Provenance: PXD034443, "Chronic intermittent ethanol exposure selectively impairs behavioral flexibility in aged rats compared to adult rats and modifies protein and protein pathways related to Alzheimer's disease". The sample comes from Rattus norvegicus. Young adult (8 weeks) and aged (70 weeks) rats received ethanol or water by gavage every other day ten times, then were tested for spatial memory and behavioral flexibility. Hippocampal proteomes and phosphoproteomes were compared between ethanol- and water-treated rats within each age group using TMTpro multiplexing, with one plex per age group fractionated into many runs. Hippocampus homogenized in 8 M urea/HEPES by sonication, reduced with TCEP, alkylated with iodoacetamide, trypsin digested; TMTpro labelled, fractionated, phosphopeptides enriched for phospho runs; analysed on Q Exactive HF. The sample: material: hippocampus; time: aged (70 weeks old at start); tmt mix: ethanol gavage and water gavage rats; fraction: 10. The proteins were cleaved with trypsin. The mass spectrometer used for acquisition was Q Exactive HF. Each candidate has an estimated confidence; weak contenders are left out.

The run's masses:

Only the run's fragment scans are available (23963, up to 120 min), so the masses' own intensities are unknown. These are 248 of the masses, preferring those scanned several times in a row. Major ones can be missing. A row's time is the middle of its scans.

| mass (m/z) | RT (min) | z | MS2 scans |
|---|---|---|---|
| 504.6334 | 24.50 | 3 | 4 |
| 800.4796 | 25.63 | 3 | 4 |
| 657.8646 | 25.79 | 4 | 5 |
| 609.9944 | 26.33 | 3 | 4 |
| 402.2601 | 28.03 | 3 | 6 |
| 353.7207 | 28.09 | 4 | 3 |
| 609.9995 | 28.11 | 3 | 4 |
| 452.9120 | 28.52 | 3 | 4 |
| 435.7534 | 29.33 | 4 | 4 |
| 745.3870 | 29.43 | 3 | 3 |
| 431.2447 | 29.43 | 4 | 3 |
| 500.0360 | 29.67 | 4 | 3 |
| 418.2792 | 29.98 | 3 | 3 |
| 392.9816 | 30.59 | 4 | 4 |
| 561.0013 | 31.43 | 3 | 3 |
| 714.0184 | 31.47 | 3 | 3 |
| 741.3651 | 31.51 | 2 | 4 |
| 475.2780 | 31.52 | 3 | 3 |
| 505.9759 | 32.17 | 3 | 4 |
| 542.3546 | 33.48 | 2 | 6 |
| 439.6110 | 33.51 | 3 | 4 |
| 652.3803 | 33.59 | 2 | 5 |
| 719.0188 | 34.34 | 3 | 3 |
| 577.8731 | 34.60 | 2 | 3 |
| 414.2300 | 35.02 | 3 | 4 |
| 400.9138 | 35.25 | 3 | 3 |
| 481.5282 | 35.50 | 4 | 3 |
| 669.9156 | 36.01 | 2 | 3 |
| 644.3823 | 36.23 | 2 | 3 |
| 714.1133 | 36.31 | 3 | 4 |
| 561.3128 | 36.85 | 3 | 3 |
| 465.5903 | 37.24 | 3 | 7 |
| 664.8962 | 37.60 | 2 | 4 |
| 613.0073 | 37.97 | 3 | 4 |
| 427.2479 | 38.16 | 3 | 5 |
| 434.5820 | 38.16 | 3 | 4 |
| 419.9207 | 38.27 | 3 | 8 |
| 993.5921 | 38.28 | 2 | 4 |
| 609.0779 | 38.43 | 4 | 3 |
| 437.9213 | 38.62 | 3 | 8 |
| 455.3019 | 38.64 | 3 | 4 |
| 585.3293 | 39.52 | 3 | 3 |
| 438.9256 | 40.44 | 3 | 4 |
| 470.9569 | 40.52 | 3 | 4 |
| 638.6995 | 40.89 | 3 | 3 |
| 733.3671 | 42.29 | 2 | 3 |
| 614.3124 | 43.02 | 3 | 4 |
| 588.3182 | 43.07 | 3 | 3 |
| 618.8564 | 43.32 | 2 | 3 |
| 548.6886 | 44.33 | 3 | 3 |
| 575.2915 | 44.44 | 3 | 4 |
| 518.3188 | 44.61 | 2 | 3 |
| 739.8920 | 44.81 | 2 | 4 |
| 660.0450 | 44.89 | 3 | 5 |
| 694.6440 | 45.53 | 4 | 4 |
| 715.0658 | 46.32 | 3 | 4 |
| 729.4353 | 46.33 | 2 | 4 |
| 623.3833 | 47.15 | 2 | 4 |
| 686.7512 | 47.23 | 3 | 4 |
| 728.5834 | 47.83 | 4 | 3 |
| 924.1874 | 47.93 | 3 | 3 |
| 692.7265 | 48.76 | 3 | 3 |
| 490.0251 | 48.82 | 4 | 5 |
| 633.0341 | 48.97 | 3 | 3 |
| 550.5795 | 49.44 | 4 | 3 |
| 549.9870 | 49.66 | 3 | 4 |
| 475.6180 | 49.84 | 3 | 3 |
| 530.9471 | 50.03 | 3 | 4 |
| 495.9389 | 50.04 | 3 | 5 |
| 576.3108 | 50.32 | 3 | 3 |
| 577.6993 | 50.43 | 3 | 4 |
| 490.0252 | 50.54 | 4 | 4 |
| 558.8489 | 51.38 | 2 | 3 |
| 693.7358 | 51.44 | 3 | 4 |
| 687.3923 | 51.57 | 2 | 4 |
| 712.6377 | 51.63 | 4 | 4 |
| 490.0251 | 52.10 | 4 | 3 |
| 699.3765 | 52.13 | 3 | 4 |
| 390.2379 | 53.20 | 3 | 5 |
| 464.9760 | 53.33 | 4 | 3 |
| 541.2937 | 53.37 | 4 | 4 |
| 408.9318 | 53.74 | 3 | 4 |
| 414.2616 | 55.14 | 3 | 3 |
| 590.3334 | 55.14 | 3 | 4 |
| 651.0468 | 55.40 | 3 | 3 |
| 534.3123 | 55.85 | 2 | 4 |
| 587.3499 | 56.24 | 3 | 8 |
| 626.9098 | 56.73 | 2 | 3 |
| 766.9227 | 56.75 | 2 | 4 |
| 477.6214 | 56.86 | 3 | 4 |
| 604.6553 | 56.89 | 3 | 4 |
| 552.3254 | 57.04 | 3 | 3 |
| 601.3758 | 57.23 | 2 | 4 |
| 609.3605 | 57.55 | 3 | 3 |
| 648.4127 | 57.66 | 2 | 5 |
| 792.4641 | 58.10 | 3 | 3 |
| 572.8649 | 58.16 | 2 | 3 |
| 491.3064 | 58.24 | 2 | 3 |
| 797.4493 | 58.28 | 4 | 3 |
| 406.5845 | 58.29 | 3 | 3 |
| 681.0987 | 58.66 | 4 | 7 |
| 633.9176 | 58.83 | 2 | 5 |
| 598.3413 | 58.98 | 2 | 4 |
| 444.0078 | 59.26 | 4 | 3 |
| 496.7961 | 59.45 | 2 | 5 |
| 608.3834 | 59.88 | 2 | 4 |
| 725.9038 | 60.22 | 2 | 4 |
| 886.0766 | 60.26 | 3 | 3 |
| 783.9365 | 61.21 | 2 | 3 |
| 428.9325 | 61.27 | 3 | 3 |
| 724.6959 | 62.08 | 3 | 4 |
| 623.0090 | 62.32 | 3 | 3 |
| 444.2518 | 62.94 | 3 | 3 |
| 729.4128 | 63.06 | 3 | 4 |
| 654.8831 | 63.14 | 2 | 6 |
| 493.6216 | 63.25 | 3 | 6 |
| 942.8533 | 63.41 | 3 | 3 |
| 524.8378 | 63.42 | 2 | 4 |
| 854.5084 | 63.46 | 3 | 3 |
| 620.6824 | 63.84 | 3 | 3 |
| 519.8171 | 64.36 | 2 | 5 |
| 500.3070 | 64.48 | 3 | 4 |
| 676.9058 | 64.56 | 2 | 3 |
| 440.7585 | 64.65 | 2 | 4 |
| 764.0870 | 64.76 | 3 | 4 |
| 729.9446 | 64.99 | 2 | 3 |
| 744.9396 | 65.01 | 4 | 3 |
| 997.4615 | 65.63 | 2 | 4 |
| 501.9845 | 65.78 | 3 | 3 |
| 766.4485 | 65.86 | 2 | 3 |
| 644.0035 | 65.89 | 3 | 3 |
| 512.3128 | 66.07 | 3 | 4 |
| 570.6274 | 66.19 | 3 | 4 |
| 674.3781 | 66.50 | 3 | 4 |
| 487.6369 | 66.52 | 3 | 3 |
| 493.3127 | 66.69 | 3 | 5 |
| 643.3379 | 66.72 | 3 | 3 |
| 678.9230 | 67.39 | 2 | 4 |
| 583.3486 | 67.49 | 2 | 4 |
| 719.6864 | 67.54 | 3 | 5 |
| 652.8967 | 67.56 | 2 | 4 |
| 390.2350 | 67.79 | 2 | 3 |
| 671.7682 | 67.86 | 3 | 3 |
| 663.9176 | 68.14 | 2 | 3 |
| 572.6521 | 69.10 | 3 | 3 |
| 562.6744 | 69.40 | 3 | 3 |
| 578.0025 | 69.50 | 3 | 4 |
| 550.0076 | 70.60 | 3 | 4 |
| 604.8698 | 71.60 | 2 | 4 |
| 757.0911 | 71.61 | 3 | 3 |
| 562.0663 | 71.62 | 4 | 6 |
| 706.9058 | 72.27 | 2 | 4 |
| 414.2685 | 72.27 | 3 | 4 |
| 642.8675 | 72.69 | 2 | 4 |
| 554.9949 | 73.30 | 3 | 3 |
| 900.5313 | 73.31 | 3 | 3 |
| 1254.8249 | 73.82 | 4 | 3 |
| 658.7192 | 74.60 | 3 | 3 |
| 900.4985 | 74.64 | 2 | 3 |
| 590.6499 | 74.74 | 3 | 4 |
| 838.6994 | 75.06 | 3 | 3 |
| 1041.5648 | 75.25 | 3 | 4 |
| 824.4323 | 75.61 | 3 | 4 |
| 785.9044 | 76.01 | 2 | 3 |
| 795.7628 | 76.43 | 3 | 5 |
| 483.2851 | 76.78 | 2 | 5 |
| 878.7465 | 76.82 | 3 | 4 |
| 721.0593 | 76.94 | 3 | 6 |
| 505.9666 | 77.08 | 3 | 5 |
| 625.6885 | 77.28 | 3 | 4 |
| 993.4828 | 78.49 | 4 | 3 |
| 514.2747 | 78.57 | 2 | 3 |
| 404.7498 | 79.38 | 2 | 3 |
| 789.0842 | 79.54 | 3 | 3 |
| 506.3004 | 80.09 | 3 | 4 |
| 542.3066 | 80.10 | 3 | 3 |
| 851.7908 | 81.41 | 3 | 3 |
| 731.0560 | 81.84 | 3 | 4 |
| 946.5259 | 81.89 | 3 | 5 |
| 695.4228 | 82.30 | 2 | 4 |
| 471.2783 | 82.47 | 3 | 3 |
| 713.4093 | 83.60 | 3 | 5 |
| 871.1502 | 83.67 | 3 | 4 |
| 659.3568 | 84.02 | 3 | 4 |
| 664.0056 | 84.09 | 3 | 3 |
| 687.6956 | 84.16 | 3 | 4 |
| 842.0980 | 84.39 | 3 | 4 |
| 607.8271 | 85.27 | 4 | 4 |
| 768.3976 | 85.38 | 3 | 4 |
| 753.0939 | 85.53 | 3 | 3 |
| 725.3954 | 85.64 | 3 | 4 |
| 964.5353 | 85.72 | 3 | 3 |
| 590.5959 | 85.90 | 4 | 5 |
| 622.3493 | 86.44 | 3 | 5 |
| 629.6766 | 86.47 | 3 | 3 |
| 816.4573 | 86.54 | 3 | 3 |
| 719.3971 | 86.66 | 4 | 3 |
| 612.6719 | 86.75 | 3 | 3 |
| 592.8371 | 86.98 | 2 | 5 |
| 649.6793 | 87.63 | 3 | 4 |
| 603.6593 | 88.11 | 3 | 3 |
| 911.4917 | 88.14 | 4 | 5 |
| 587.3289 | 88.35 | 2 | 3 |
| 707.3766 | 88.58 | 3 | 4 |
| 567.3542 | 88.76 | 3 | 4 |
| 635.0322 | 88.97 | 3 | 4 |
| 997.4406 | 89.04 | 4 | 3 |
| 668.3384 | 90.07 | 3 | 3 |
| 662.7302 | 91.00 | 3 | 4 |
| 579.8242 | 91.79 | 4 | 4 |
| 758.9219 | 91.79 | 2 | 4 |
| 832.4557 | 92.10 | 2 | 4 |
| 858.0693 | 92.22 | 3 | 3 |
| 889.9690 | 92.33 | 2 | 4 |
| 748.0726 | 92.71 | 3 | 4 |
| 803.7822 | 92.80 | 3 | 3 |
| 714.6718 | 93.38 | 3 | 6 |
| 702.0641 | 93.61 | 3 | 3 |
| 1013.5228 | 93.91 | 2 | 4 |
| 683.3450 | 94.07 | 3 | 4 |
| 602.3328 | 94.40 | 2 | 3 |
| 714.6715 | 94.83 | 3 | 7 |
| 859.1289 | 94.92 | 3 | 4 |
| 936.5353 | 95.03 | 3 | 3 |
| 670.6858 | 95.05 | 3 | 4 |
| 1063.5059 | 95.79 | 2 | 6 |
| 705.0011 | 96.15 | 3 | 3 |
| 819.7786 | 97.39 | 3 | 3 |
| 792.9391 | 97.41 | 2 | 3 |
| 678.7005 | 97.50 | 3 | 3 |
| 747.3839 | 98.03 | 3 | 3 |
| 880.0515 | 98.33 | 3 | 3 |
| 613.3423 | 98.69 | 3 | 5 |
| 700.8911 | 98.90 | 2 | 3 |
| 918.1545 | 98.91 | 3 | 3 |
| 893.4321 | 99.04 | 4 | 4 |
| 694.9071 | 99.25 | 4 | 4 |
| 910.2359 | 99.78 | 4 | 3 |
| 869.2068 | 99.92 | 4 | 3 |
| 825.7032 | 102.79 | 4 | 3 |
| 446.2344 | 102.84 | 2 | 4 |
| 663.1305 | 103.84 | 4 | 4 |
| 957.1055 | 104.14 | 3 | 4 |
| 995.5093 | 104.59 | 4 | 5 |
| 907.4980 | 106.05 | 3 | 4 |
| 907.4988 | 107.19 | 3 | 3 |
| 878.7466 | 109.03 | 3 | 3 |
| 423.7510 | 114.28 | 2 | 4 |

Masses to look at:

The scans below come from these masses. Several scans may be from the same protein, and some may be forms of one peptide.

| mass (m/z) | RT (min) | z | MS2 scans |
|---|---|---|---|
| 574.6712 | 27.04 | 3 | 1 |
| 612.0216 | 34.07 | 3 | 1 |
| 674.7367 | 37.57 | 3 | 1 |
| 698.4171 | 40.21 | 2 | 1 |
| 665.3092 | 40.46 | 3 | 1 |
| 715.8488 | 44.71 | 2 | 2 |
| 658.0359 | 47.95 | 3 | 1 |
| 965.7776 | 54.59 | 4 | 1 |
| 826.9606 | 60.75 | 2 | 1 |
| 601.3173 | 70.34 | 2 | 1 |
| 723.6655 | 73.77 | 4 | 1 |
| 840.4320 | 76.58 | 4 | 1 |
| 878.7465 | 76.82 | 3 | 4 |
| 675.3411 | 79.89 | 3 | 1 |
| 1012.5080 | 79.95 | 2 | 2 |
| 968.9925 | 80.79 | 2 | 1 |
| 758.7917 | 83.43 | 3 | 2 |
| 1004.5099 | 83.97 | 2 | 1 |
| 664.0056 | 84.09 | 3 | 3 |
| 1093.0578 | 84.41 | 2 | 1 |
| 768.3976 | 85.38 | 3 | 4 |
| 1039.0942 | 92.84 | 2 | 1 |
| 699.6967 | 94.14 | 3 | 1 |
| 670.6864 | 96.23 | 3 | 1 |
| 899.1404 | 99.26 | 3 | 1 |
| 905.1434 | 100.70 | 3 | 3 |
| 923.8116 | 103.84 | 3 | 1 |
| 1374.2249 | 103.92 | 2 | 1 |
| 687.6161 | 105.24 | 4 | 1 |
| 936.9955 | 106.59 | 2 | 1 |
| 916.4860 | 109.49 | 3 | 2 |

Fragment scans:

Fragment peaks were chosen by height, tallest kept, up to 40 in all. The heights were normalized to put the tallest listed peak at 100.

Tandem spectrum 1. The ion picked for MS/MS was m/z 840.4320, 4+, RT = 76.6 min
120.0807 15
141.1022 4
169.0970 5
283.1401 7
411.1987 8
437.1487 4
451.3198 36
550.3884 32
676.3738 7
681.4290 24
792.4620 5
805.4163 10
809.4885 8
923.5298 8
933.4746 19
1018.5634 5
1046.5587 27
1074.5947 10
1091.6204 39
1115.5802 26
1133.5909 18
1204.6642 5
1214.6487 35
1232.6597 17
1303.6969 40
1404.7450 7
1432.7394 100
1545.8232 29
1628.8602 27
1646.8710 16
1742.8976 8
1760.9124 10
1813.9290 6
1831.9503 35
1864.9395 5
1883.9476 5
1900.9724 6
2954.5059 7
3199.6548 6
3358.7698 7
What it could be:
- (+304.21)-AYHEQLSVAEITNAC(+57.02)FEPANQMVK(+304.21), probability 0.99
Assignments:
451.3198 y1
550.3884 y2
681.4290 y3
809.4885 y4
923.5298 y5
1091.6204 y7
676.3738 b3
805.4163 b4
933.4746 b5
1046.5587 b6
1133.5909 b7
1232.6597 b8
1303.6969 b9
1432.7394 b10
1545.8232 b11
1646.8710 b12
1760.9124 b13
1831.9503 b14
792.4620 y4-NH3
1074.5947 y7-NH3
1115.5802 b7-H2O
1214.6487 b8-H2O
1628.8602 b12-H2O
1742.8976 b13-H2O
1813.9290 b14-H2O
1018.5634 a6
1204.6642 a8
1404.7450 a10
141.1022 internal-PA-CO
169.0970 internal-PA
283.1401 internal-PAN
411.1987 internal-PANQ
437.1487 internal-C(+57.02)FE
120.0807 imm F

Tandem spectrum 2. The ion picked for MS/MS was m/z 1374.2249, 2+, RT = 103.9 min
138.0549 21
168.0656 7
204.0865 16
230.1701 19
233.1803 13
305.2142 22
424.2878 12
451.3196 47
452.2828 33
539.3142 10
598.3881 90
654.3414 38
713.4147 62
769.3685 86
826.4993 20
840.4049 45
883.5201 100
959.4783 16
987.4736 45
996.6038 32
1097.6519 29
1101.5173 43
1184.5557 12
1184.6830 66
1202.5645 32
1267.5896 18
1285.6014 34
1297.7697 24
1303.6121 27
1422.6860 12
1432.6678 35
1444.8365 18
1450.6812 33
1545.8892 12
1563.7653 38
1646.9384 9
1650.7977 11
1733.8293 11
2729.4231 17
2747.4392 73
What it could be:
- (+304.21)-FSDDAFNTTFISTIGIDFK(+304.21), probability 0.99
Assignments:
451.3196 y1
598.3881 y2
713.4147 y3
826.4993 y4
883.5201 y5
996.6038 y6
1097.6519 y7
1184.6830 y8
1297.7697 y9
1444.8365 y10
1545.8892 y11
1646.9384 y12
452.2828 b1
539.3142 b2
654.3414 b3
769.3685 b4
840.4049 b5
987.4736 b6
1101.5173 b7
1202.5645 b8
1303.6121 b9
1450.6812 b10
1563.7653 b11
1650.7977 b12
1184.5557 b8-H2O
1285.6014 b9-H2O
1432.6678 b10-H2O
1733.8293 b13-H2O
424.2878 a1
959.4783 a6
1422.6860 a10
2747.4392 precursor
305.2142 whole tag

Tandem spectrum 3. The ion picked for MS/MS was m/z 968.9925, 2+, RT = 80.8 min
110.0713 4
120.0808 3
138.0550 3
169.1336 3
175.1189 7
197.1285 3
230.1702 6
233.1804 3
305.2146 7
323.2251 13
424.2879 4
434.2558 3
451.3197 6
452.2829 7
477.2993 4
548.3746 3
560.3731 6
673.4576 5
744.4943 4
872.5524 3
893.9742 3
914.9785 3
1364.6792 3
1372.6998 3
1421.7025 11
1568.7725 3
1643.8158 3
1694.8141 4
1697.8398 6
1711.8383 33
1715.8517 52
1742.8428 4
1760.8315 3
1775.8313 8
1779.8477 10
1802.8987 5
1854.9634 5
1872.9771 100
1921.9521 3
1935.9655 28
What it could be:
- (+304.21)-FGGGTGSGFTSLLM(+15.99)ER, probability 0.55
Assignments:
175.1189 y1
452.2829 b1
1364.6792 y14-CH4SO
1421.7025 y15-CH4SO
424.2879 a1
120.0808 imm F
305.2146 whole tag

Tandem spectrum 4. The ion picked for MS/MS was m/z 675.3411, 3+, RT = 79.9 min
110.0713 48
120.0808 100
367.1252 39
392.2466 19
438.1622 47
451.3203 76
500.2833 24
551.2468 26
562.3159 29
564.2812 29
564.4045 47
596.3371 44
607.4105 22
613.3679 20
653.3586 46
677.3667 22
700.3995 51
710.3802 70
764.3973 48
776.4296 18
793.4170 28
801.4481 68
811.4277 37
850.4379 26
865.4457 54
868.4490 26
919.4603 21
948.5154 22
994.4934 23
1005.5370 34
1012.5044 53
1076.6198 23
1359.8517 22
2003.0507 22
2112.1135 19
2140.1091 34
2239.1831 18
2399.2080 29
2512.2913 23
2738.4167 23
What it could be:
- (+304.21)-SFGGGTGSGFTSLLM(+15.99)ER, probability 0.99
Assignments:
564.2812 y4
677.3667 y5
764.3973 y6
865.4457 y7
392.2466 b1
596.3371 b3
653.3586 b4
710.3802 b5
811.4277 b6
868.4490 b7
1012.5044 b9
500.2833 y4-CH4SO
613.3679 y5-CH4SO
700.3995 y6-CH4SO
801.4481 y7-CH4SO
948.5154 y8-CH4SO
1005.5370 y9-CH4SO
793.4170 b6-H2O
850.4379 b7-H2O
994.4934 b9-H2O
120.0808 imm F

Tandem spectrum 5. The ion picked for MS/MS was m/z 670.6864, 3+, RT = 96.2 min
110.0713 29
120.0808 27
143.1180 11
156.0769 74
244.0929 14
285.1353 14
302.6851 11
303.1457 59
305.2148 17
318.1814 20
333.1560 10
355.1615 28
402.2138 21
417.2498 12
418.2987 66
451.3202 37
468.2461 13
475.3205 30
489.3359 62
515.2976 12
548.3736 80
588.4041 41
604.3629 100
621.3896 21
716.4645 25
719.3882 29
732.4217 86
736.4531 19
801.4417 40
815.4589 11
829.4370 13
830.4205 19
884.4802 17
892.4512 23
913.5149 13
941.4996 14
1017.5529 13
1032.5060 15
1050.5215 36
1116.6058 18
What it could be:
- (+304.21)-LADQC(+57.02)TGLQGFLVFH, probability 0.99
Assignments:
156.0769 y1
303.1457 y2
402.2138 y3
515.2976 y4
719.3882 y6
1017.5529 y9
418.2987 b1
489.3359 b2
604.3629 b3
732.4217 b4
892.4512 b5
1050.5215 b7
285.1353 y2-H2O
830.4205 y7-NH3
1032.5060 b7-H2O
244.0929 internal-DQ
318.1814 internal-GFL
333.1560 internal-QGF
417.2498 internal-GFLV
110.0713 imm H
120.0808 imm F
305.2148 whole tag

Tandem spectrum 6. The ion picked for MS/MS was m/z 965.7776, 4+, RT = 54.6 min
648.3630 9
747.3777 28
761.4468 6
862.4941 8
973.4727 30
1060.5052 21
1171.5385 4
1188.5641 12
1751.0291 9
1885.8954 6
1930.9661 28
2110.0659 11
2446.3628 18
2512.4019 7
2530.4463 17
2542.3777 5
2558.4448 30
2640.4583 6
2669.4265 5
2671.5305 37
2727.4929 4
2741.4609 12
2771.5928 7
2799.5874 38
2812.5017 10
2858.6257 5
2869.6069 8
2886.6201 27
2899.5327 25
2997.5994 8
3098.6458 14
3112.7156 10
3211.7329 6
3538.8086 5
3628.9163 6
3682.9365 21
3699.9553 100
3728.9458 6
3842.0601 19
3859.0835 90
What it could be:
- (+304.21)-SQQLTVSAAQK(+304.21)PRPSSGNLLQSPEPSYGPAR, probability 0.90
Assignments:
747.3777 y7
973.4727 y9
1060.5052 y10
1188.5641 y11
2110.0659 y20
2542.3777 y21
2741.4609 y23
2812.5017 y24
2899.5327 y25
648.3630 b3
761.4468 b4
862.4941 b5
1751.0291 b11
2446.3628 b18
1171.5385 y11-NH3
2869.6069 b22-H2O

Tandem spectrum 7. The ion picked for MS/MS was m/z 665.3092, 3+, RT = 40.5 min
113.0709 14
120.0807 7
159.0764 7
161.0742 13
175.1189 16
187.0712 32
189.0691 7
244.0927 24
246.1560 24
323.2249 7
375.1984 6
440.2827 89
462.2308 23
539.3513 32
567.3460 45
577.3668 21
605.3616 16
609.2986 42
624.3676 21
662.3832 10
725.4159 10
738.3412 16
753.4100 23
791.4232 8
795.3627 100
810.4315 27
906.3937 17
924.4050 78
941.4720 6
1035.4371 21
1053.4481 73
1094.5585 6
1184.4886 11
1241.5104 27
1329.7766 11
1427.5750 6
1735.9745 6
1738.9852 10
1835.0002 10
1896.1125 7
What it could be:
- (+304.21)-YVGEGMEEGEFSEAR, probability 0.99
Assignments:
175.1189 y1
246.1560 y2
375.1984 y3
462.2308 y4
609.2986 y5
738.3412 y6
795.3627 y7
924.4050 y8
1053.4481 y9
1184.4886 y10
1241.5104 y11
1427.5750 y13
567.3460 b2
624.3676 b3
753.4100 b4
810.4315 b5
941.4720 b6
906.3937 y8-H2O
1035.4371 y9-H2O
440.2827 a1
539.3513 a2
725.4159 a4
159.0764 internal-GE-CO
161.0742 internal-GM-CO
187.0712 internal-GE
189.0691 internal-GM
244.0927 internal-GEG
120.0807 imm F

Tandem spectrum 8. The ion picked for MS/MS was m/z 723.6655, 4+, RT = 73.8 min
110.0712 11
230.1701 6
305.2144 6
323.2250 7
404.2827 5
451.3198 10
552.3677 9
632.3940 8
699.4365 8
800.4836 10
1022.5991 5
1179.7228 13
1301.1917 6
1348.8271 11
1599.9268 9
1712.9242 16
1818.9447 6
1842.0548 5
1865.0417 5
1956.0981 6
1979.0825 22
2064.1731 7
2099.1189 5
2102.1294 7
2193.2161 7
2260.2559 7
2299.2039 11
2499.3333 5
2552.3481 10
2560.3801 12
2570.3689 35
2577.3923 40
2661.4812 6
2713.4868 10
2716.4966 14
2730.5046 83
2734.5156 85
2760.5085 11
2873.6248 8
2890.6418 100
What it could be:
- (+304.21)-VIDK(+304.21)DGIHNLENITFTK(+304.21) + a sodium ion in place of a proton (+21.982 Da) (site open), probability 0.90
Assignments:
451.3198 y1
552.3677 y2
699.4365 y3
800.4836 y4
1712.9242 y12
2260.2559 y14
404.2827 b1
632.3940 b3
1179.7228 b5
1865.0417 b11
1979.0825 b12
2193.2161 b14
110.0712 imm H
305.2144 whole tag

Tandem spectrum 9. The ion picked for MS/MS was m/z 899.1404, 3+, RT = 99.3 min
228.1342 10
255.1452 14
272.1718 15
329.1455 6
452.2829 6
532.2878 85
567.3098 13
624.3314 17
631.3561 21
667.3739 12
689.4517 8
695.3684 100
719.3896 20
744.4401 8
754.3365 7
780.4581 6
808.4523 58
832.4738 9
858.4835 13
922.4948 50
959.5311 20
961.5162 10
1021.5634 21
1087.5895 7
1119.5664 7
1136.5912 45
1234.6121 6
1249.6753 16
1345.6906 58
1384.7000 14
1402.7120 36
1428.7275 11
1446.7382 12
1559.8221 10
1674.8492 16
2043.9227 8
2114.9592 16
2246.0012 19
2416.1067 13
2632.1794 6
What it could be:
- (+304.21)-FDGALNVDLTE(-18.01)FQTNLVPYPR, probability 0.70
- (+304.21)-FDGALNVDLT(-18.01)EFQTNLVPYPR, probability 0.20
Assignments for the first candidate:
272.1718 y2
532.2878 y4
631.3561 y5
744.4401 y6
858.4835 y7
959.5311 y8
1087.5895 y9
1345.6906 y11
1446.7382 y12
1559.8221 y13
1674.8492 y14
452.2829 b1
567.3098 b2
624.3314 b3
695.3684 b4
808.4523 b5
922.4948 b6
1021.5634 b7
1136.5912 b8
1249.6753 b9
255.1452 y2-NH3
1428.7275 y12-H2O
1119.5664 b8-NH3
667.3739 a4
780.4581 a5
228.1342 internal-LN
329.1455 internal-NVD

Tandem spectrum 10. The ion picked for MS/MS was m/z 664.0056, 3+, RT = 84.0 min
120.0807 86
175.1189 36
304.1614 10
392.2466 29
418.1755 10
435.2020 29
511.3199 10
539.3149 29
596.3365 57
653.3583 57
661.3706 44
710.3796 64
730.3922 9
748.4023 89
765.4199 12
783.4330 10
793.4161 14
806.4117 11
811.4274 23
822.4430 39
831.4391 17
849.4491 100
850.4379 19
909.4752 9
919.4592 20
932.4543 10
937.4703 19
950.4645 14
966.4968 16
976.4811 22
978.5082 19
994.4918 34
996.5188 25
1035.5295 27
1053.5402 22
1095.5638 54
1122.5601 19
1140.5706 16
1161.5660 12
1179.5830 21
Compared with scan 4, the neutral mass is about 34.01 Da lighter. Shared peaks include that scan's b1, b3, b4, b5 and b6.
What it could be:
- (+304.21)-SFGGGTGS(-18.01)GFTSLLMER, probability 0.80
Assignments:
175.1189 y1
304.1614 y2
435.2020 y3
661.3706 y5
748.4023 y6
849.4491 y7
996.5188 y8
1053.5402 y9
1122.5601 y10
1179.5830 y11
392.2466 b1
539.3149 b2
596.3365 b3
653.3583 b4
710.3796 b5
811.4274 b6
937.4703 b8
994.4918 b9
418.1755 y3-NH3
730.3922 y6-H2O
831.4391 y7-H2O
978.5082 y8-H2O
1035.5295 y9-H2O
1161.5660 y11-H2O
793.4161 b6-H2O
850.4379 b7-H2O
919.4592 b8-H2O
976.4811 b9-H2O
511.3199 a2
783.4330 a6
909.4752 a8
966.4968 a9
120.0807 imm F

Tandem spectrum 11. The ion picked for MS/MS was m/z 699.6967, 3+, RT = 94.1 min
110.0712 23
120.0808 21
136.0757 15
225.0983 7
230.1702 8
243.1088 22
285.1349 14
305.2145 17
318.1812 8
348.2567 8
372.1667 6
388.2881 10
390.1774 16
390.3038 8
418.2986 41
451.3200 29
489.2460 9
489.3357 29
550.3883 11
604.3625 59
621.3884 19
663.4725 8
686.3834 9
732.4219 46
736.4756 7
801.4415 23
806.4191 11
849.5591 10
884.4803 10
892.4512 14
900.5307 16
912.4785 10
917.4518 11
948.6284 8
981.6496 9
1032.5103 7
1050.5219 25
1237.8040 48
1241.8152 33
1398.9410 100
Compared with scan 5, the neutral mass is about 87.03 Da heavier. The peaks in common include that scan's b1, b2, b3, b4, b5 and b7. Moved by the same mass: scan 5's y1 to 243.1088 (y2 here), y2 to 390.1774 (y3 here), y3 to 489.2460 (y4 here), y6 to 806.4191 (y7 here).
What it could be:
- (+304.21)-LADQC(+57.02)TGLQGFLVFHS, probability 0.99
Assignments:
243.1088 y2
390.1774 y3
489.2460 y4
806.4191 y7
418.2986 b1
489.3357 b2
604.3625 b3
732.4219 b4
892.4512 b5
1050.5219 b7
225.0983 y2-H2O
372.1667 y3-H2O
917.4518 y8-NH3
1032.5103 b7-H2O
390.3038 a1
285.1349 internal-FH
318.1812 internal-GFL
110.0712 imm H
120.0808 imm F
305.2145 whole tag

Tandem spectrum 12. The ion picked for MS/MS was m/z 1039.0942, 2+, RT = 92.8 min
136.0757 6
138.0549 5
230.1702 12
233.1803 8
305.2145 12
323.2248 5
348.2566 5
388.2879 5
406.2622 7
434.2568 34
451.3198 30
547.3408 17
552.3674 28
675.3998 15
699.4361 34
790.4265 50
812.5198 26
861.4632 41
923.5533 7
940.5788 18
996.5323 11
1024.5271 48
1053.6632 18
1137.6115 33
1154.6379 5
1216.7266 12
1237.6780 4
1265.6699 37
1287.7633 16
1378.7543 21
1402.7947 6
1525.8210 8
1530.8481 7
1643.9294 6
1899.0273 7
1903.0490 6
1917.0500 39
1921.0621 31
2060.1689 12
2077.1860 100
What it could be:
- (+304.21)-EIQDAYLQLFTK(+304.21), probability 0.99
Assignments:
451.3198 y1
552.3674 y2
699.4361 y3
812.5198 y4
940.5788 y5
1053.6632 y6
1216.7266 y7
1287.7633 y8
1402.7947 y9
1530.8481 y10
1643.9294 y11
434.2568 b1
547.3408 b2
675.3998 b3
790.4265 b4
861.4632 b5
1024.5271 b6
1137.6115 b7
1265.6699 b8
1378.7543 b9
1525.8210 b10
923.5533 y5-NH3
406.2622 a1
996.5323 a6
1237.6780 a8
2077.1860 precursor
136.0757 imm Y
305.2145 whole tag

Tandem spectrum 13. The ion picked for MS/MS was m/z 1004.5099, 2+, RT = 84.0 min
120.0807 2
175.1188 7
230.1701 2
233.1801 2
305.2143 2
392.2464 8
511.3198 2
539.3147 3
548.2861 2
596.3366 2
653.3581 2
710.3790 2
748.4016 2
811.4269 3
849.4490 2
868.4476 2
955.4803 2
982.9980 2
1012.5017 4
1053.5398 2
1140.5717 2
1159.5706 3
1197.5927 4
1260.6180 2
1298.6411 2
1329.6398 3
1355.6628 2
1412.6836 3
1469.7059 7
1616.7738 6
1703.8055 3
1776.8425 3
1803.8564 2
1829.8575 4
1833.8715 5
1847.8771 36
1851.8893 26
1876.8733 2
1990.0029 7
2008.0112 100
Against scan 4, this peptide measures about 16.00 Da lighter. Recurring here: that scan's b1, b3, b4, b5, b6, b7 and b9. Shifted by that mass: scan 4's y4 to 548.2861, y6 to 748.4016, y7 to 849.4490.
What it could be:
- (+304.21)-SFGGGTGSGFTSLLMER, probability 0.99
Assignments:
175.1188 y1
548.2861 y4
748.4016 y6
849.4490 y7
1053.5398 y9
1140.5717 y10
1197.5927 y11
1298.6411 y12
1355.6628 y13
1412.6836 y14
1469.7059 y15
1616.7738 y16
392.2464 b1
539.3147 b2
596.3366 b3
653.3581 b4
710.3790 b5
811.4269 b6
868.4476 b7
955.4803 b8
1012.5017 b9
1159.5706 b10
1260.6180 b11
1329.6398 b12-H2O
511.3198 a2
2008.0112 precursor
120.0807 imm F
305.2143 whole tag

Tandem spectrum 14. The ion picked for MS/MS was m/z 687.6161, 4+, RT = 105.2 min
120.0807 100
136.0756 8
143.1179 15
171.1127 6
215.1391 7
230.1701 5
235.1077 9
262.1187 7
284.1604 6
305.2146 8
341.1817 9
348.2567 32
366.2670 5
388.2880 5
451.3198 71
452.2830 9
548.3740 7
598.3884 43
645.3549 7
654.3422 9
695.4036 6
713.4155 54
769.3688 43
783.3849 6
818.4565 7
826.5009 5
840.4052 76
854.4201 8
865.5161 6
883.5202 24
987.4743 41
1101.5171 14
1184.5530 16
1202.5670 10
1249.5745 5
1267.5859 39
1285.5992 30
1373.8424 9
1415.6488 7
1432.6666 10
Same neutral mass as scan 2, at another charge. The peaks in common include that scan's b6, b7, b8, y1, y2, y3, y4 and y5.
What it could be:
- (+304.21)-FSDDAFNTTFISTIGIDFK(+304.21), probability 0.99
Assignments:
451.3198 y1
598.3884 y2
713.4155 y3
826.5009 y4
883.5202 y5
452.2830 b1
654.3422 b3
769.3688 b4
840.4052 b5
987.4743 b6
1101.5171 b7
1202.5670 b8
695.4036 y3-H2O
865.5161 y5-H2O
1184.5530 b8-H2O
1285.5992 b9-H2O
1432.6666 b10-H2O
143.1179 internal-IG-CO
171.1127 internal-IG
215.1391 internal-TI
262.1187 internal-FN
120.0807 imm F
305.2146 whole tag

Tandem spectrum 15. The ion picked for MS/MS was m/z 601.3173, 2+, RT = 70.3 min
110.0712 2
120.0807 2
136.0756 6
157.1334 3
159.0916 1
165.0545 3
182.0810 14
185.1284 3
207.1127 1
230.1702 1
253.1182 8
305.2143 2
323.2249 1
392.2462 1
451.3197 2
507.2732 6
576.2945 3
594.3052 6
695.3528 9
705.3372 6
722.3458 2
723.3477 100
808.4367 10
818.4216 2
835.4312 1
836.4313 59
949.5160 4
What it could be: no confident match

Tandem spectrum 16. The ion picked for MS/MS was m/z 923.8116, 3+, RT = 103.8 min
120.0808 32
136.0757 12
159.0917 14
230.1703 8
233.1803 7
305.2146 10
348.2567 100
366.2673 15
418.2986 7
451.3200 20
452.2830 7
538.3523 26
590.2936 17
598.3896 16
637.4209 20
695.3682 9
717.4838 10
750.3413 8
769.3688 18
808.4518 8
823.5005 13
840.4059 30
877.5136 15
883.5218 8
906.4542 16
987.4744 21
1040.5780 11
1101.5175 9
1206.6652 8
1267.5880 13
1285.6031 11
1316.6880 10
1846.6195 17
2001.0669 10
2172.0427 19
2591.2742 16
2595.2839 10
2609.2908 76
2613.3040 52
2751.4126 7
What it could be:
- (+304.21)-FSDDAFNTTFISTIGIDFK(+304.21) with a sodium ion in place of a proton (+21.982 Da) (unlocalised), probability 0.40
Assignments:
451.3200 y1
598.3896 y2
1206.6652 y8
2001.0669 y15
452.2830 b1
769.3688 b4
840.4059 b5
987.4744 b6
1101.5175 b7
2172.0427 b17
1285.6031 b9-H2O
120.0808 imm F
305.2146 whole tag

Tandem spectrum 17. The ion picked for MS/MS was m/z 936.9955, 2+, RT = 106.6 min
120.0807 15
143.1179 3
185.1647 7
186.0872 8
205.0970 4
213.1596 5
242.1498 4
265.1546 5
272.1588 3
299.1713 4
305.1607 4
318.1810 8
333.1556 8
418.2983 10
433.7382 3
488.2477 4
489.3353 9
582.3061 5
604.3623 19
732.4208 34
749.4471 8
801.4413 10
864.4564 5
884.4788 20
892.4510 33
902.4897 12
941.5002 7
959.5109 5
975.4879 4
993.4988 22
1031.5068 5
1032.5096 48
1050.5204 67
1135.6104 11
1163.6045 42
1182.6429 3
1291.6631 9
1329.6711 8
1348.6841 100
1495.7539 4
Against scan 5, the neutral mass is about 137.06 Da lighter. Shared peaks include scan 5's b1, b2, b3, b4, b5 and b7. Shifted by that mass: that scan's y3 to 265.1546 (y2 here).
What it could be:
- (+304.21)-LADQC(+57.02)TGLQGFLVF, probability 0.99
Assignments:
265.1546 y2
418.2983 b1
489.3353 b2
604.3623 b3
732.4208 b4
892.4510 b5
993.4988 b6
1050.5204 b7
1163.6045 b8
1291.6631 b9
1348.6841 b10
1495.7539 b11
975.4879 b6-H2O
1032.5096 b7-H2O
864.4564 a5
1135.6104 a8
185.1647 internal-LV-CO
186.0872 internal-QG
205.0970 internal-GF
213.1596 internal-LV
242.1498 internal-LQ
272.1588 internal-TGL
299.1713 internal-GLQ
318.1810 internal-GFL
333.1556 internal-QGF
120.0807 imm F

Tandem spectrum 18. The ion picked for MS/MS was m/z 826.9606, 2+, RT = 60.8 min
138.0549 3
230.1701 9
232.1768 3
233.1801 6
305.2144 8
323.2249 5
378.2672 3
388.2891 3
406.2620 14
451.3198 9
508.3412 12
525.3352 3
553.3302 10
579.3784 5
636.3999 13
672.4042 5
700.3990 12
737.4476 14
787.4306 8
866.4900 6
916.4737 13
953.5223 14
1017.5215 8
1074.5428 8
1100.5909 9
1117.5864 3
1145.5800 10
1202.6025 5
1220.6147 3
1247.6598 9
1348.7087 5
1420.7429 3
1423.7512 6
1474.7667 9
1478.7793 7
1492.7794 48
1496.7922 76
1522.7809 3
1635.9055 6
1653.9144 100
What it could be:
- (+304.21)-TFFSETGAGK(+304.21), probability 0.99
Assignments:
451.3198 y1
508.3412 y2
579.3784 y3
636.3999 y4
737.4476 y5
866.4900 y6
953.5223 y7
1100.5909 y8
1247.6598 y9
406.2620 b1
553.3302 b2
700.3990 b3
787.4306 b4
916.4737 b5
1017.5215 b6
1074.5428 b7
1145.5800 b8
1202.6025 b9
378.2672 a1
525.3352 a2
672.4042 a3
1117.5864 a8
305.2144 whole tag

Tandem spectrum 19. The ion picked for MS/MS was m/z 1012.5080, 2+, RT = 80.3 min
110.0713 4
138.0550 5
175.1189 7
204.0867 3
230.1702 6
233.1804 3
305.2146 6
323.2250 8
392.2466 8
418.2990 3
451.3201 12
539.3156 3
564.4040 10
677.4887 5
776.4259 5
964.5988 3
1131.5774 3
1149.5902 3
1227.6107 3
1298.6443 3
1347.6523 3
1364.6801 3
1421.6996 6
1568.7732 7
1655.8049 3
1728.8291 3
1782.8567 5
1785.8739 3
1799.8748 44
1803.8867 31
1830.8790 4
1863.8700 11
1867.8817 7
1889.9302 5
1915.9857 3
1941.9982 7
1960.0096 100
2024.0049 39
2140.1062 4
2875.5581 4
Relative to scan 13, the neutral mass is about 16.00 Da heavier. Recurring here: that scan's b1, b2 and y1.
What it could be:
- (+304.21)-SFGGGTGSGFTSLLM(+15.99)ER, probability 0.90
Assignments:
175.1189 y1
392.2466 b1
539.3156 b2
1347.6523 b12
1149.5902 y11-CH4SO
1364.6801 y14-CH4SO
1421.6996 y15-CH4SO
1568.7732 y16-CH4SO
2024.0049 precursor
305.2146 whole tag

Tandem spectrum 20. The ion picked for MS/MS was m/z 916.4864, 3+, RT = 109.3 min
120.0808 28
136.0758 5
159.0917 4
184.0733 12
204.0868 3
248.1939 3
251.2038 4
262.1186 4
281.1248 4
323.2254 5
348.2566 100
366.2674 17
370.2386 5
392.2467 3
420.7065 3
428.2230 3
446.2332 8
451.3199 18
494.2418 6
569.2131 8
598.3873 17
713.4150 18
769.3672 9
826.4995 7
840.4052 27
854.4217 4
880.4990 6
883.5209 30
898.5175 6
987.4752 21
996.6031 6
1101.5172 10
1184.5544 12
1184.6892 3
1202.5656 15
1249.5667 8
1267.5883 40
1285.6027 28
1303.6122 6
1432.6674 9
The same neutral mass as scan 14, at another charge, but 4 min later. The peaks in common include that scan's b6, b7, b8, y1, y2, y3, y4 and y5.
What it could be:
- (+304.21)-FSDDAFNTTFISTIGIDFK(+304.21), probability 0.99
Assignments:
451.3199 y1
598.3873 y2
713.4150 y3
826.4995 y4
883.5209 y5
996.6031 y6
1184.6892 y8
769.3672 b4
840.4052 b5
987.4752 b6
1101.5172 b7
1202.5656 b8
1303.6122 b9
1184.5544 b8-H2O
1285.6027 b9-H2O
1432.6674 b10-H2O
262.1186 internal-FN
120.0808 imm F

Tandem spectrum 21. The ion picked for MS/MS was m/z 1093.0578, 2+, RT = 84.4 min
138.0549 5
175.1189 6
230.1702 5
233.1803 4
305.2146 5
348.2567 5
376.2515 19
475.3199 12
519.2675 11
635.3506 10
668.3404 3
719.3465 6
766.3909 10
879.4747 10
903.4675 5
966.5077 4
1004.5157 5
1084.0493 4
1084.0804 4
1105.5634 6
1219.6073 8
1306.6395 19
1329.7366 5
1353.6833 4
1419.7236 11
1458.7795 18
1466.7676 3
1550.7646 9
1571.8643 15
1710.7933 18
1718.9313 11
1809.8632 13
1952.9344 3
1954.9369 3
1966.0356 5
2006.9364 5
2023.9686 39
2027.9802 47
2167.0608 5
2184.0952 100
What it could be:
- (+304.21)-AVC(+57.02)MLSNTTAIAEAW(+15.99)AR, probability 0.70
Assignments:
175.1189 y1
519.2675 y4
719.3465 y6
903.4675 y8
1004.5157 y9
1105.5634 y10
1219.6073 y11
1306.6395 y12
1419.7236 y13
1550.7646 y14
1710.7933 y15
1809.8632 y16
376.2515 b1
475.3199 b2
635.3506 b3
766.3909 b4
879.4747 b5
966.5077 b6
1353.6833 b10
1466.7676 b11
348.2567 a1
1084.0493 precursor-H2O 2+
305.2146 whole tag

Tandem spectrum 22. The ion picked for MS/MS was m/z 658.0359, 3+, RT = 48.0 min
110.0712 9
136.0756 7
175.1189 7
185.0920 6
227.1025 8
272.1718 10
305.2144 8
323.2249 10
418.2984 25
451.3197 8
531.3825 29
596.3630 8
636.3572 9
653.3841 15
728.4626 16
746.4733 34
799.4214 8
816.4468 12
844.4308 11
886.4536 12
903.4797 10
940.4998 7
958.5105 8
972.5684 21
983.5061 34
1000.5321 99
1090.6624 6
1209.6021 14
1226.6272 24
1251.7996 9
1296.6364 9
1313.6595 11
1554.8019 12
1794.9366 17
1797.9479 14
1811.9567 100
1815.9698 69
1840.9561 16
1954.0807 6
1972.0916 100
What it could be:
- (+304.21)-LLQSPEPSYGPARPR, probability 0.99
Assignments:
175.1189 y1
272.1718 y2
596.3630 y5
653.3841 y6
816.4468 y7
903.4797 y8
1000.5321 y9
1226.6272 y11
1313.6595 y12
1554.8019 y14
418.2984 b1
531.3825 b2
746.4733 b4
972.5684 b6
636.3572 y6-NH3
799.4214 y7-NH3
886.4536 y8-NH3
983.5061 y9-NH3
1209.6021 y11-NH3
1296.6364 y12-NH3
728.4626 b4-H2O
1972.0916 precursor
185.0920 internal-SP
227.1025 internal-PE
136.0756 imm Y
305.2144 whole tag

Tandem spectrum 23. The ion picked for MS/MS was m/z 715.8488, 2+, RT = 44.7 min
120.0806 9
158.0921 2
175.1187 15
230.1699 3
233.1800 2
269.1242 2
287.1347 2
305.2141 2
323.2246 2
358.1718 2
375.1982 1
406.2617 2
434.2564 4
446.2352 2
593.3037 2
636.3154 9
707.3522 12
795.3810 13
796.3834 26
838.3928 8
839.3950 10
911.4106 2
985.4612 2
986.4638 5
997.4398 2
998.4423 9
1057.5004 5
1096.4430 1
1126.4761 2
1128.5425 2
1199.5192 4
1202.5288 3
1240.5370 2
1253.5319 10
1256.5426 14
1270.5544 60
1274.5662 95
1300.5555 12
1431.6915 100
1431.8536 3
What it could be:
- (+304.21)-ESDAMFAAER, probability 0.99
Assignments:
175.1187 y1
375.1982 y3
446.2352 y4
593.3037 y5
795.3810 y7
997.4398 y9
434.2564 b1
636.3154 b3
707.3522 b4
838.3928 b5
985.4612 b6
158.0921 y1-NH3
287.1347 y2-NH3
358.1718 y3-NH3
406.2617 a1
120.0806 imm F
305.2141 whole tag

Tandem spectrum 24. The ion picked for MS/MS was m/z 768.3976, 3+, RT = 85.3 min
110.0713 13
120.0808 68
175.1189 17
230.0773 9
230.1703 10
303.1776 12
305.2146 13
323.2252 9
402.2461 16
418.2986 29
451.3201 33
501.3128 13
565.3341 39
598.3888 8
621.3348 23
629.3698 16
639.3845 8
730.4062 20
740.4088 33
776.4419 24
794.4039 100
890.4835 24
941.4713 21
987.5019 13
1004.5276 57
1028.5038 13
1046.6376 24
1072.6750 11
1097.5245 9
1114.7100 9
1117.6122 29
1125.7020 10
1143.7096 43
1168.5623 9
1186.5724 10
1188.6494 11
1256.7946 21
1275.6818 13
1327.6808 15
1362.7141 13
What it could be:
- (+304.21)-LM(+15.99)NDFSSALNNFQVVQR, probability 0.99
Assignments:
175.1189 y1
303.1776 y2
402.2461 y3
501.3128 y4
629.3698 y5
776.4419 y6
890.4835 y7
1004.5276 y8
1117.6122 y9
1188.6494 y10
1275.6818 y11
1362.7141 y12
418.2986 b1
565.3341 b2
794.4039 b4
941.4713 b5
1028.5038 b6
1186.5724 b8
987.5019 y8-NH3
730.4062 b4-CH4SO
1097.5245 b7-H2O
1168.5623 b8-H2O
230.0773 internal-ND
120.0808 imm F
305.2146 whole tag

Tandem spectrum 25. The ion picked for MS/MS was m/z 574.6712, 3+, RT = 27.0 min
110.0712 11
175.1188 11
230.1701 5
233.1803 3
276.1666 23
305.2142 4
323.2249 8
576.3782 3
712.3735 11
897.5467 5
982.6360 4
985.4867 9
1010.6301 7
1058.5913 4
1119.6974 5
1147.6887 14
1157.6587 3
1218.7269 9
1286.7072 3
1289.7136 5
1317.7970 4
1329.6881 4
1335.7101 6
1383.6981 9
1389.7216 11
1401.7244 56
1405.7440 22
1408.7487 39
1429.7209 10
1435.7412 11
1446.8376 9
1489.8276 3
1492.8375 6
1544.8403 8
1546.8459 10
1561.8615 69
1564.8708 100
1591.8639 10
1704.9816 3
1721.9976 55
What it could be:
- (+304.21)-K(+304.21)C(+57.02)IHAVETR, probability 0.99
Assignments:
175.1188 y1
276.1666 y2
712.3735 y6
985.4867 y8
897.5467 b2
1010.6301 b3
1147.6887 b4
1218.7269 b5
1317.7970 b6
1446.8376 b7
982.6360 a3
1119.6974 a4
1721.9976 precursor
110.0712 imm H
305.2142 whole tag

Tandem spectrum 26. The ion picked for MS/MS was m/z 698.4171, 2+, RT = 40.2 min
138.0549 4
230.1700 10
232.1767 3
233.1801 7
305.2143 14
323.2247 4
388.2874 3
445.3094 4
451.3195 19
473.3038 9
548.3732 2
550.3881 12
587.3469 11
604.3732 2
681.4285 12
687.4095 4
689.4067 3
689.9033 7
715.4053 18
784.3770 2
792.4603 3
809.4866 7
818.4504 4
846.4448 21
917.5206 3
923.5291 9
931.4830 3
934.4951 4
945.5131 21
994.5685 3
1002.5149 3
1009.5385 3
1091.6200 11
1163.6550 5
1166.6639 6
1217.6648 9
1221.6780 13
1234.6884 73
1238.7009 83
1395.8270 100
Relative to scan 1, this peptide measures about 1962.88 Da lighter. The peaks in common include scan 1's y1, y2, y3, y4 and y5.
What it could be:
- (+304.21)-PANQMVK(+304.21), probability 0.99
Assignments:
451.3195 y1
550.3881 y2
681.4285 y3
809.4866 y4
923.5291 y5
994.5685 y6
473.3038 b2
587.3469 b3
715.4053 b4
846.4448 b5
945.5131 b6
792.4603 y4-NH3
445.3094 a2
687.4095 a4
818.4504 a5
917.5206 a6
689.4067 precursor-H2O 2+
689.9033 precursor-NH3 2+
1395.8270 precursor
305.2143 whole tag

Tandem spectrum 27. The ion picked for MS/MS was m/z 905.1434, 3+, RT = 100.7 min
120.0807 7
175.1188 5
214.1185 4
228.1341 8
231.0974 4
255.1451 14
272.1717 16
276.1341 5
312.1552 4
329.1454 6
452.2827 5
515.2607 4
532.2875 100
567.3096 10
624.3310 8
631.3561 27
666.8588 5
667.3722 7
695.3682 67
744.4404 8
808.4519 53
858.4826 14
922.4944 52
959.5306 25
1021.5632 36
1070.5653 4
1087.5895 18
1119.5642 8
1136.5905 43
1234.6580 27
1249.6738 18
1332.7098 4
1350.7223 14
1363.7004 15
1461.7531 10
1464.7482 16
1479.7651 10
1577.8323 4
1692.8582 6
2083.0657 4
What it could be:
- (+304.21)-FDGALNVDLTEFQTNLVPYPR, probability 0.99
Assignments:
175.1188 y1
272.1717 y2
532.2875 y4
631.3561 y5
744.4404 y6
858.4826 y7
959.5306 y8
1087.5895 y9
1234.6580 y10
1363.7004 y11
1464.7482 y12
1577.8323 y13
1692.8582 y14
452.2827 b1
567.3096 b2
624.3310 b3
695.3682 b4
808.4519 b5
922.4944 b6
1021.5632 b7
1136.5905 b8
1249.6738 b9
1350.7223 b10
1479.7651 b11
2083.0657 b16
255.1451 y2-NH3
515.2607 y4-NH3
1070.5653 y9-NH3
1119.5642 b8-NH3
1332.7098 b10-H2O
1461.7531 b11-H2O
667.3722 a4
214.1185 internal-NV
228.1341 internal-LN
231.0974 internal-TE
276.1341 internal-FQ
329.1454 internal-NVD
120.0807 imm F

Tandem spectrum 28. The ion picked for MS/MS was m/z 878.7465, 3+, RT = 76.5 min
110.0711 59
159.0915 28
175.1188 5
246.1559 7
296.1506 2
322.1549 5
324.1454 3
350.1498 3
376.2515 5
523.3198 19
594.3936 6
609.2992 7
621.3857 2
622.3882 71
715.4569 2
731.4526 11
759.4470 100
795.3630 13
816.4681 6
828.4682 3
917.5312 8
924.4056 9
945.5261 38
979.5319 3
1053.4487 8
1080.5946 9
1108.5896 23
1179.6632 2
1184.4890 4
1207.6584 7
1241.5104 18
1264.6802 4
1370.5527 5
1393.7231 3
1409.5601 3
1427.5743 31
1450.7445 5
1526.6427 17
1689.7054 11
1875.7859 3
Compared with scan 7, the neutral mass is about 640.31 Da heavier. Recurring here: that scan's y2, y5, y7, y8, y9, y10, y11 and y13. Moved by the same mass: that scan's b2 to 1207.6584 (b7 here), b3 to 1264.6802 (b8 here), b4 to 1393.7231 (b9 here), b5 to 1450.7445 (b10 here).
What it could be:
- (+304.21)-AFVHWYVGEGMEEGEFSEAR, probability 0.99
Assignments:
175.1188 y1
246.1559 y2
609.2992 y5
795.3630 y7
924.4056 y8
1053.4487 y9
1184.4890 y10
1241.5104 y11
1370.5527 y12
1427.5743 y13
1526.6427 y14
1689.7054 y15
1875.7859 y16
376.2515 b1
523.3198 b2
622.3882 b3
759.4470 b4
945.5261 b5
1108.5896 b6
1207.6584 b7
1264.6802 b8
1393.7231 b9
1450.7445 b10
296.1506 y5-H2O 2+
1409.5601 y13-H2O
594.3936 a3
731.4526 a4
917.5312 a5
1080.5946 a6
1179.6632 a7
322.1549 internal-WY-CO
324.1454 internal-HW
350.1498 internal-WY
110.0711 imm H
159.0915 imm W

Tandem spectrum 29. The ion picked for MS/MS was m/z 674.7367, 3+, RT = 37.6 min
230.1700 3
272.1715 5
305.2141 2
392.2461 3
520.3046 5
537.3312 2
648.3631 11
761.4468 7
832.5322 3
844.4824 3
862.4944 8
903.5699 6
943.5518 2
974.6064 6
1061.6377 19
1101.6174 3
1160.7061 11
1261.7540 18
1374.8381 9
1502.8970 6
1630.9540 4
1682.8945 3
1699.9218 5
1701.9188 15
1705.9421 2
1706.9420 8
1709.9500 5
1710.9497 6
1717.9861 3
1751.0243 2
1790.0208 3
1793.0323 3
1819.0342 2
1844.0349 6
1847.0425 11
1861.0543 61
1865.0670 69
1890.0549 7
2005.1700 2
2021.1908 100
Compared with scan 6, this peptide measures about 1837.89 Da lighter. Shared peaks include scan 6's b3, b4, b5 and b11. Moved by the same mass: that scan's y20 to 272.1715 (y2 here), y23 to 903.5699 (y5 here), y24 to 974.6064 (y6 here), y25 to 1061.6377 (y7 here).
What it could be:
- (+304.21)-SQQLTVSAAQK(+304.21)PR, probability 0.99
Assignments:
272.1715 y2
832.5322 y4
903.5699 y5
974.6064 y6
1061.6377 y7
1160.7061 y8
1261.7540 y9
1374.8381 y10
1502.8970 y11
1630.9540 y12
392.2461 b1
520.3046 b2
648.3631 b3
761.4468 b4
862.4944 b5
1751.0243 b11
844.4824 b5-H2O
943.5518 b6-H2O
1101.6174 b8-H2O
305.2141 whole tag

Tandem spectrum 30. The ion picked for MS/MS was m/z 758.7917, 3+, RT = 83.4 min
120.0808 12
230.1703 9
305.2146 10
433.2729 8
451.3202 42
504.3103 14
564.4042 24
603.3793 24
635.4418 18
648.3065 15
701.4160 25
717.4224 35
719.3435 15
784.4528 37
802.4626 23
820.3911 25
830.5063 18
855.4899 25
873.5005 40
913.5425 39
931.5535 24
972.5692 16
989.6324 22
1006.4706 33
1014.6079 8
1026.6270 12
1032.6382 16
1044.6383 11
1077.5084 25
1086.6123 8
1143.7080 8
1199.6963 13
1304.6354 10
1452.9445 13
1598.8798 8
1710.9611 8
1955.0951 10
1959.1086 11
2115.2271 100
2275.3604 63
What it could be:
- (+304.21)-QTMEELK(+304.21)ELLK(+304.21), probability 0.90
Assignments:
451.3202 y1
564.4042 y2
433.2729 b1
1710.9611 b9
305.2146 whole tag

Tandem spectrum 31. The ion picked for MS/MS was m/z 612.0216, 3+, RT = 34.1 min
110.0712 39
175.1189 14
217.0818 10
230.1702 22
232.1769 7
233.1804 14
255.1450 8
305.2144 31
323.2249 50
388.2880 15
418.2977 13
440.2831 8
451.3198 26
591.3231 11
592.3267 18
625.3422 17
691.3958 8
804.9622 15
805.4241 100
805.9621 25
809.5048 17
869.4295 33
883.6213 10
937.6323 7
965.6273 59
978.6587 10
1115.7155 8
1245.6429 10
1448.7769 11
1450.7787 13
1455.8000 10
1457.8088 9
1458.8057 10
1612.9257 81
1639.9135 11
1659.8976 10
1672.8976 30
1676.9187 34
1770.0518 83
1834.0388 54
What it could be:
- (+304.21)-IK(+304.21)DPM(+15.99)PQGAPR, probability 0.90
Assignments:
175.1189 y1
625.3422 y6
869.4295 y8
418.2977 b1
965.6273 b3
255.1450 y2-NH3
937.6323 a3
1834.0388 precursor
305.2144 whole tag

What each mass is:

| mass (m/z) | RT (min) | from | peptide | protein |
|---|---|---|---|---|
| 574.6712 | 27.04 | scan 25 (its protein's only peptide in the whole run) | (+304.21)-K(+304.21)C(+57.02)IHAVETR | Arhgap26 (rests on one peptide) |
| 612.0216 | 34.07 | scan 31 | (+304.21)-IK(+304.21)DPM(+15.99)PQGAPR | Prex1 |
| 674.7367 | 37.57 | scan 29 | (+304.21)-SQQLTVSAAQK(+304.21)PR | Syngap1 |
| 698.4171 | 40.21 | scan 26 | (+304.21)-PANQMVK(+304.21) | Tuba1a (or a close relative) |
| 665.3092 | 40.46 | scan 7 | (+304.21)-YVGEGMEEGEFSEAR | Tuba1a (or a close relative) |
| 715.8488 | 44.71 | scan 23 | (+304.21)-ESDAMFAAER | Hgs |
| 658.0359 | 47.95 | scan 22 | (+304.21)-LLQSPEPSYGPARPR | Syngap1 |
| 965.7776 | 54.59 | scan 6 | (+304.21)-SQQLTVSAAQK(+304.21)PRPSSGNLLQSPEPSYGPAR | Syngap1 |
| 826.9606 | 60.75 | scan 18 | (+304.21)-TFFSETGAGK(+304.21) | Tuba1a (or a close relative) |
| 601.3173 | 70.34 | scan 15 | unknown | - |
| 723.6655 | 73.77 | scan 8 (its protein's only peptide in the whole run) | (+304.21)-VIDK(+304.21)DGIHNLENITFTK(+304.21) and a sodium ion in place of a proton (+21.982 Da), position not fixed by the fragments | Psmb2 (rests on one peptide) |
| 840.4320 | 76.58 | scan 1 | (+304.21)-AYHEQLSVAEITNAC(+57.02)FEPANQMVK(+304.21) | Tuba1a (or a close relative) |
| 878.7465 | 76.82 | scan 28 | (+304.21)-AFVHWYVGEGMEEGEFSEAR | Tuba1a (or a close relative) |
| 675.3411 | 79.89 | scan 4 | (+304.21)-SFGGGTGSGFTSLLM(+15.99)ER | Tuba1a (or a close relative) |
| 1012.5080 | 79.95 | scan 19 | (+304.21)-SFGGGTGSGFTSLLM(+15.99)ER | Tuba1a (or a close relative) |
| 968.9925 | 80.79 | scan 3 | (+304.21)-FGGGTGSGFTSLLM(+15.99)ER (uncertain) | Tuba1a (or a close relative), if the peptide is right |
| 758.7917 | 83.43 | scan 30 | (+304.21)-QTMEELK(+304.21)ELLK(+304.21) | Hgs |
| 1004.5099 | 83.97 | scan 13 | (+304.21)-SFGGGTGSGFTSLLMER | Tuba1a (or a close relative) |
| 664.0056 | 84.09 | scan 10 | (+304.21)-SFGGGTGS(-18.01)GFTSLLMER (uncertain) | Tuba1a (or a close relative), if the peptide is right |
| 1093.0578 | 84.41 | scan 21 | (+304.21)-AVC(+57.02)MLSNTTAIAEAW(+15.99)AR (uncertain) | Tuba1a (or a close relative), if the peptide is right |
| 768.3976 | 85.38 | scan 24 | (+304.21)-LM(+15.99)NDFSSALNNFQVVQR | Stx12 |
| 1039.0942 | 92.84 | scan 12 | (+304.21)-EIQDAYLQLFTK(+304.21) | Prex1 |
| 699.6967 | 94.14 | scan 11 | (+304.21)-LADQC(+57.02)TGLQGFLVFHS | Tuba1a (or a close relative) |
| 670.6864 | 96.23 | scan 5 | (+304.21)-LADQC(+57.02)TGLQGFLVFH | Tuba1a (or a close relative) |
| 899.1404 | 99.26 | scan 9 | (+304.21)-FDGALNVDLTE(-18.01)FQTNLVPYPR (site uncertain) | Tuba1a (or a close relative) |
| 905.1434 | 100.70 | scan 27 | (+304.21)-FDGALNVDLTEFQTNLVPYPR | Tuba1a (or a close relative) |
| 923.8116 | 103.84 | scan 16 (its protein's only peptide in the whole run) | (+304.21)-FSDDAFNTTFISTIGIDFK(+304.21) with a sodium ion in place of a proton (+21.982 Da); the site is not settled (only a guess) | Rab10, if the peptide is right (rests on one peptide) |
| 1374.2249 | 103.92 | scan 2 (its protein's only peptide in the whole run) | (+304.21)-FSDDAFNTTFISTIGIDFK(+304.21) | Rab10 (rests on one peptide) |
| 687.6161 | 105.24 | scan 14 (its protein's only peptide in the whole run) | (+304.21)-FSDDAFNTTFISTIGIDFK(+304.21) | Rab10 (rests on one peptide) |
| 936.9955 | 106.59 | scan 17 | (+304.21)-LADQC(+57.02)TGLQGFLVF | Tuba1a (or a close relative) |
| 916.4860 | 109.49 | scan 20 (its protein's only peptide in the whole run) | (+304.21)-FSDDAFNTTFISTIGIDFK(+304.21) | Rab10 (rests on one peptide) |

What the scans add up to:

- Scans 1, 4, 5, 7, 9, 11, 13, 17, 18, 19, 26, 27 and 28: 10 peptides of Tubulin alpha-1A chain (Tuba1a, P68370). These scans cover residues 51-60, 125-156, 244-264, 281-304 and 403-422 of its 451 residues. Each could also come from a close relative. Scans 3, 10 and 21 may belong here too.
- Scans 6, 22 and 29: 3 peptides of Ras/Rap GTPase-activating protein SynGAP (Syngap1, Q9QUH6). These scans cover residues 1073-1105 of its 1308 residues.
- Scans 12 and 31: 2 peptides of Phosphatidylinositol 3,4,5-trisphosphate-dependent Rac exchanger 1 protein (Prex1, A0A8I6GLR6). These scans cover residues 1061-1072 and 1623-1633 of its 1646 residues.
- Scans 23 and 30: 2 peptides of Hepatocyte growth factor-regulated tyrosine kinase substrate (Hgs, Q9JJ50). These scans cover residues 87-97 and 147-156 of its 776 residues.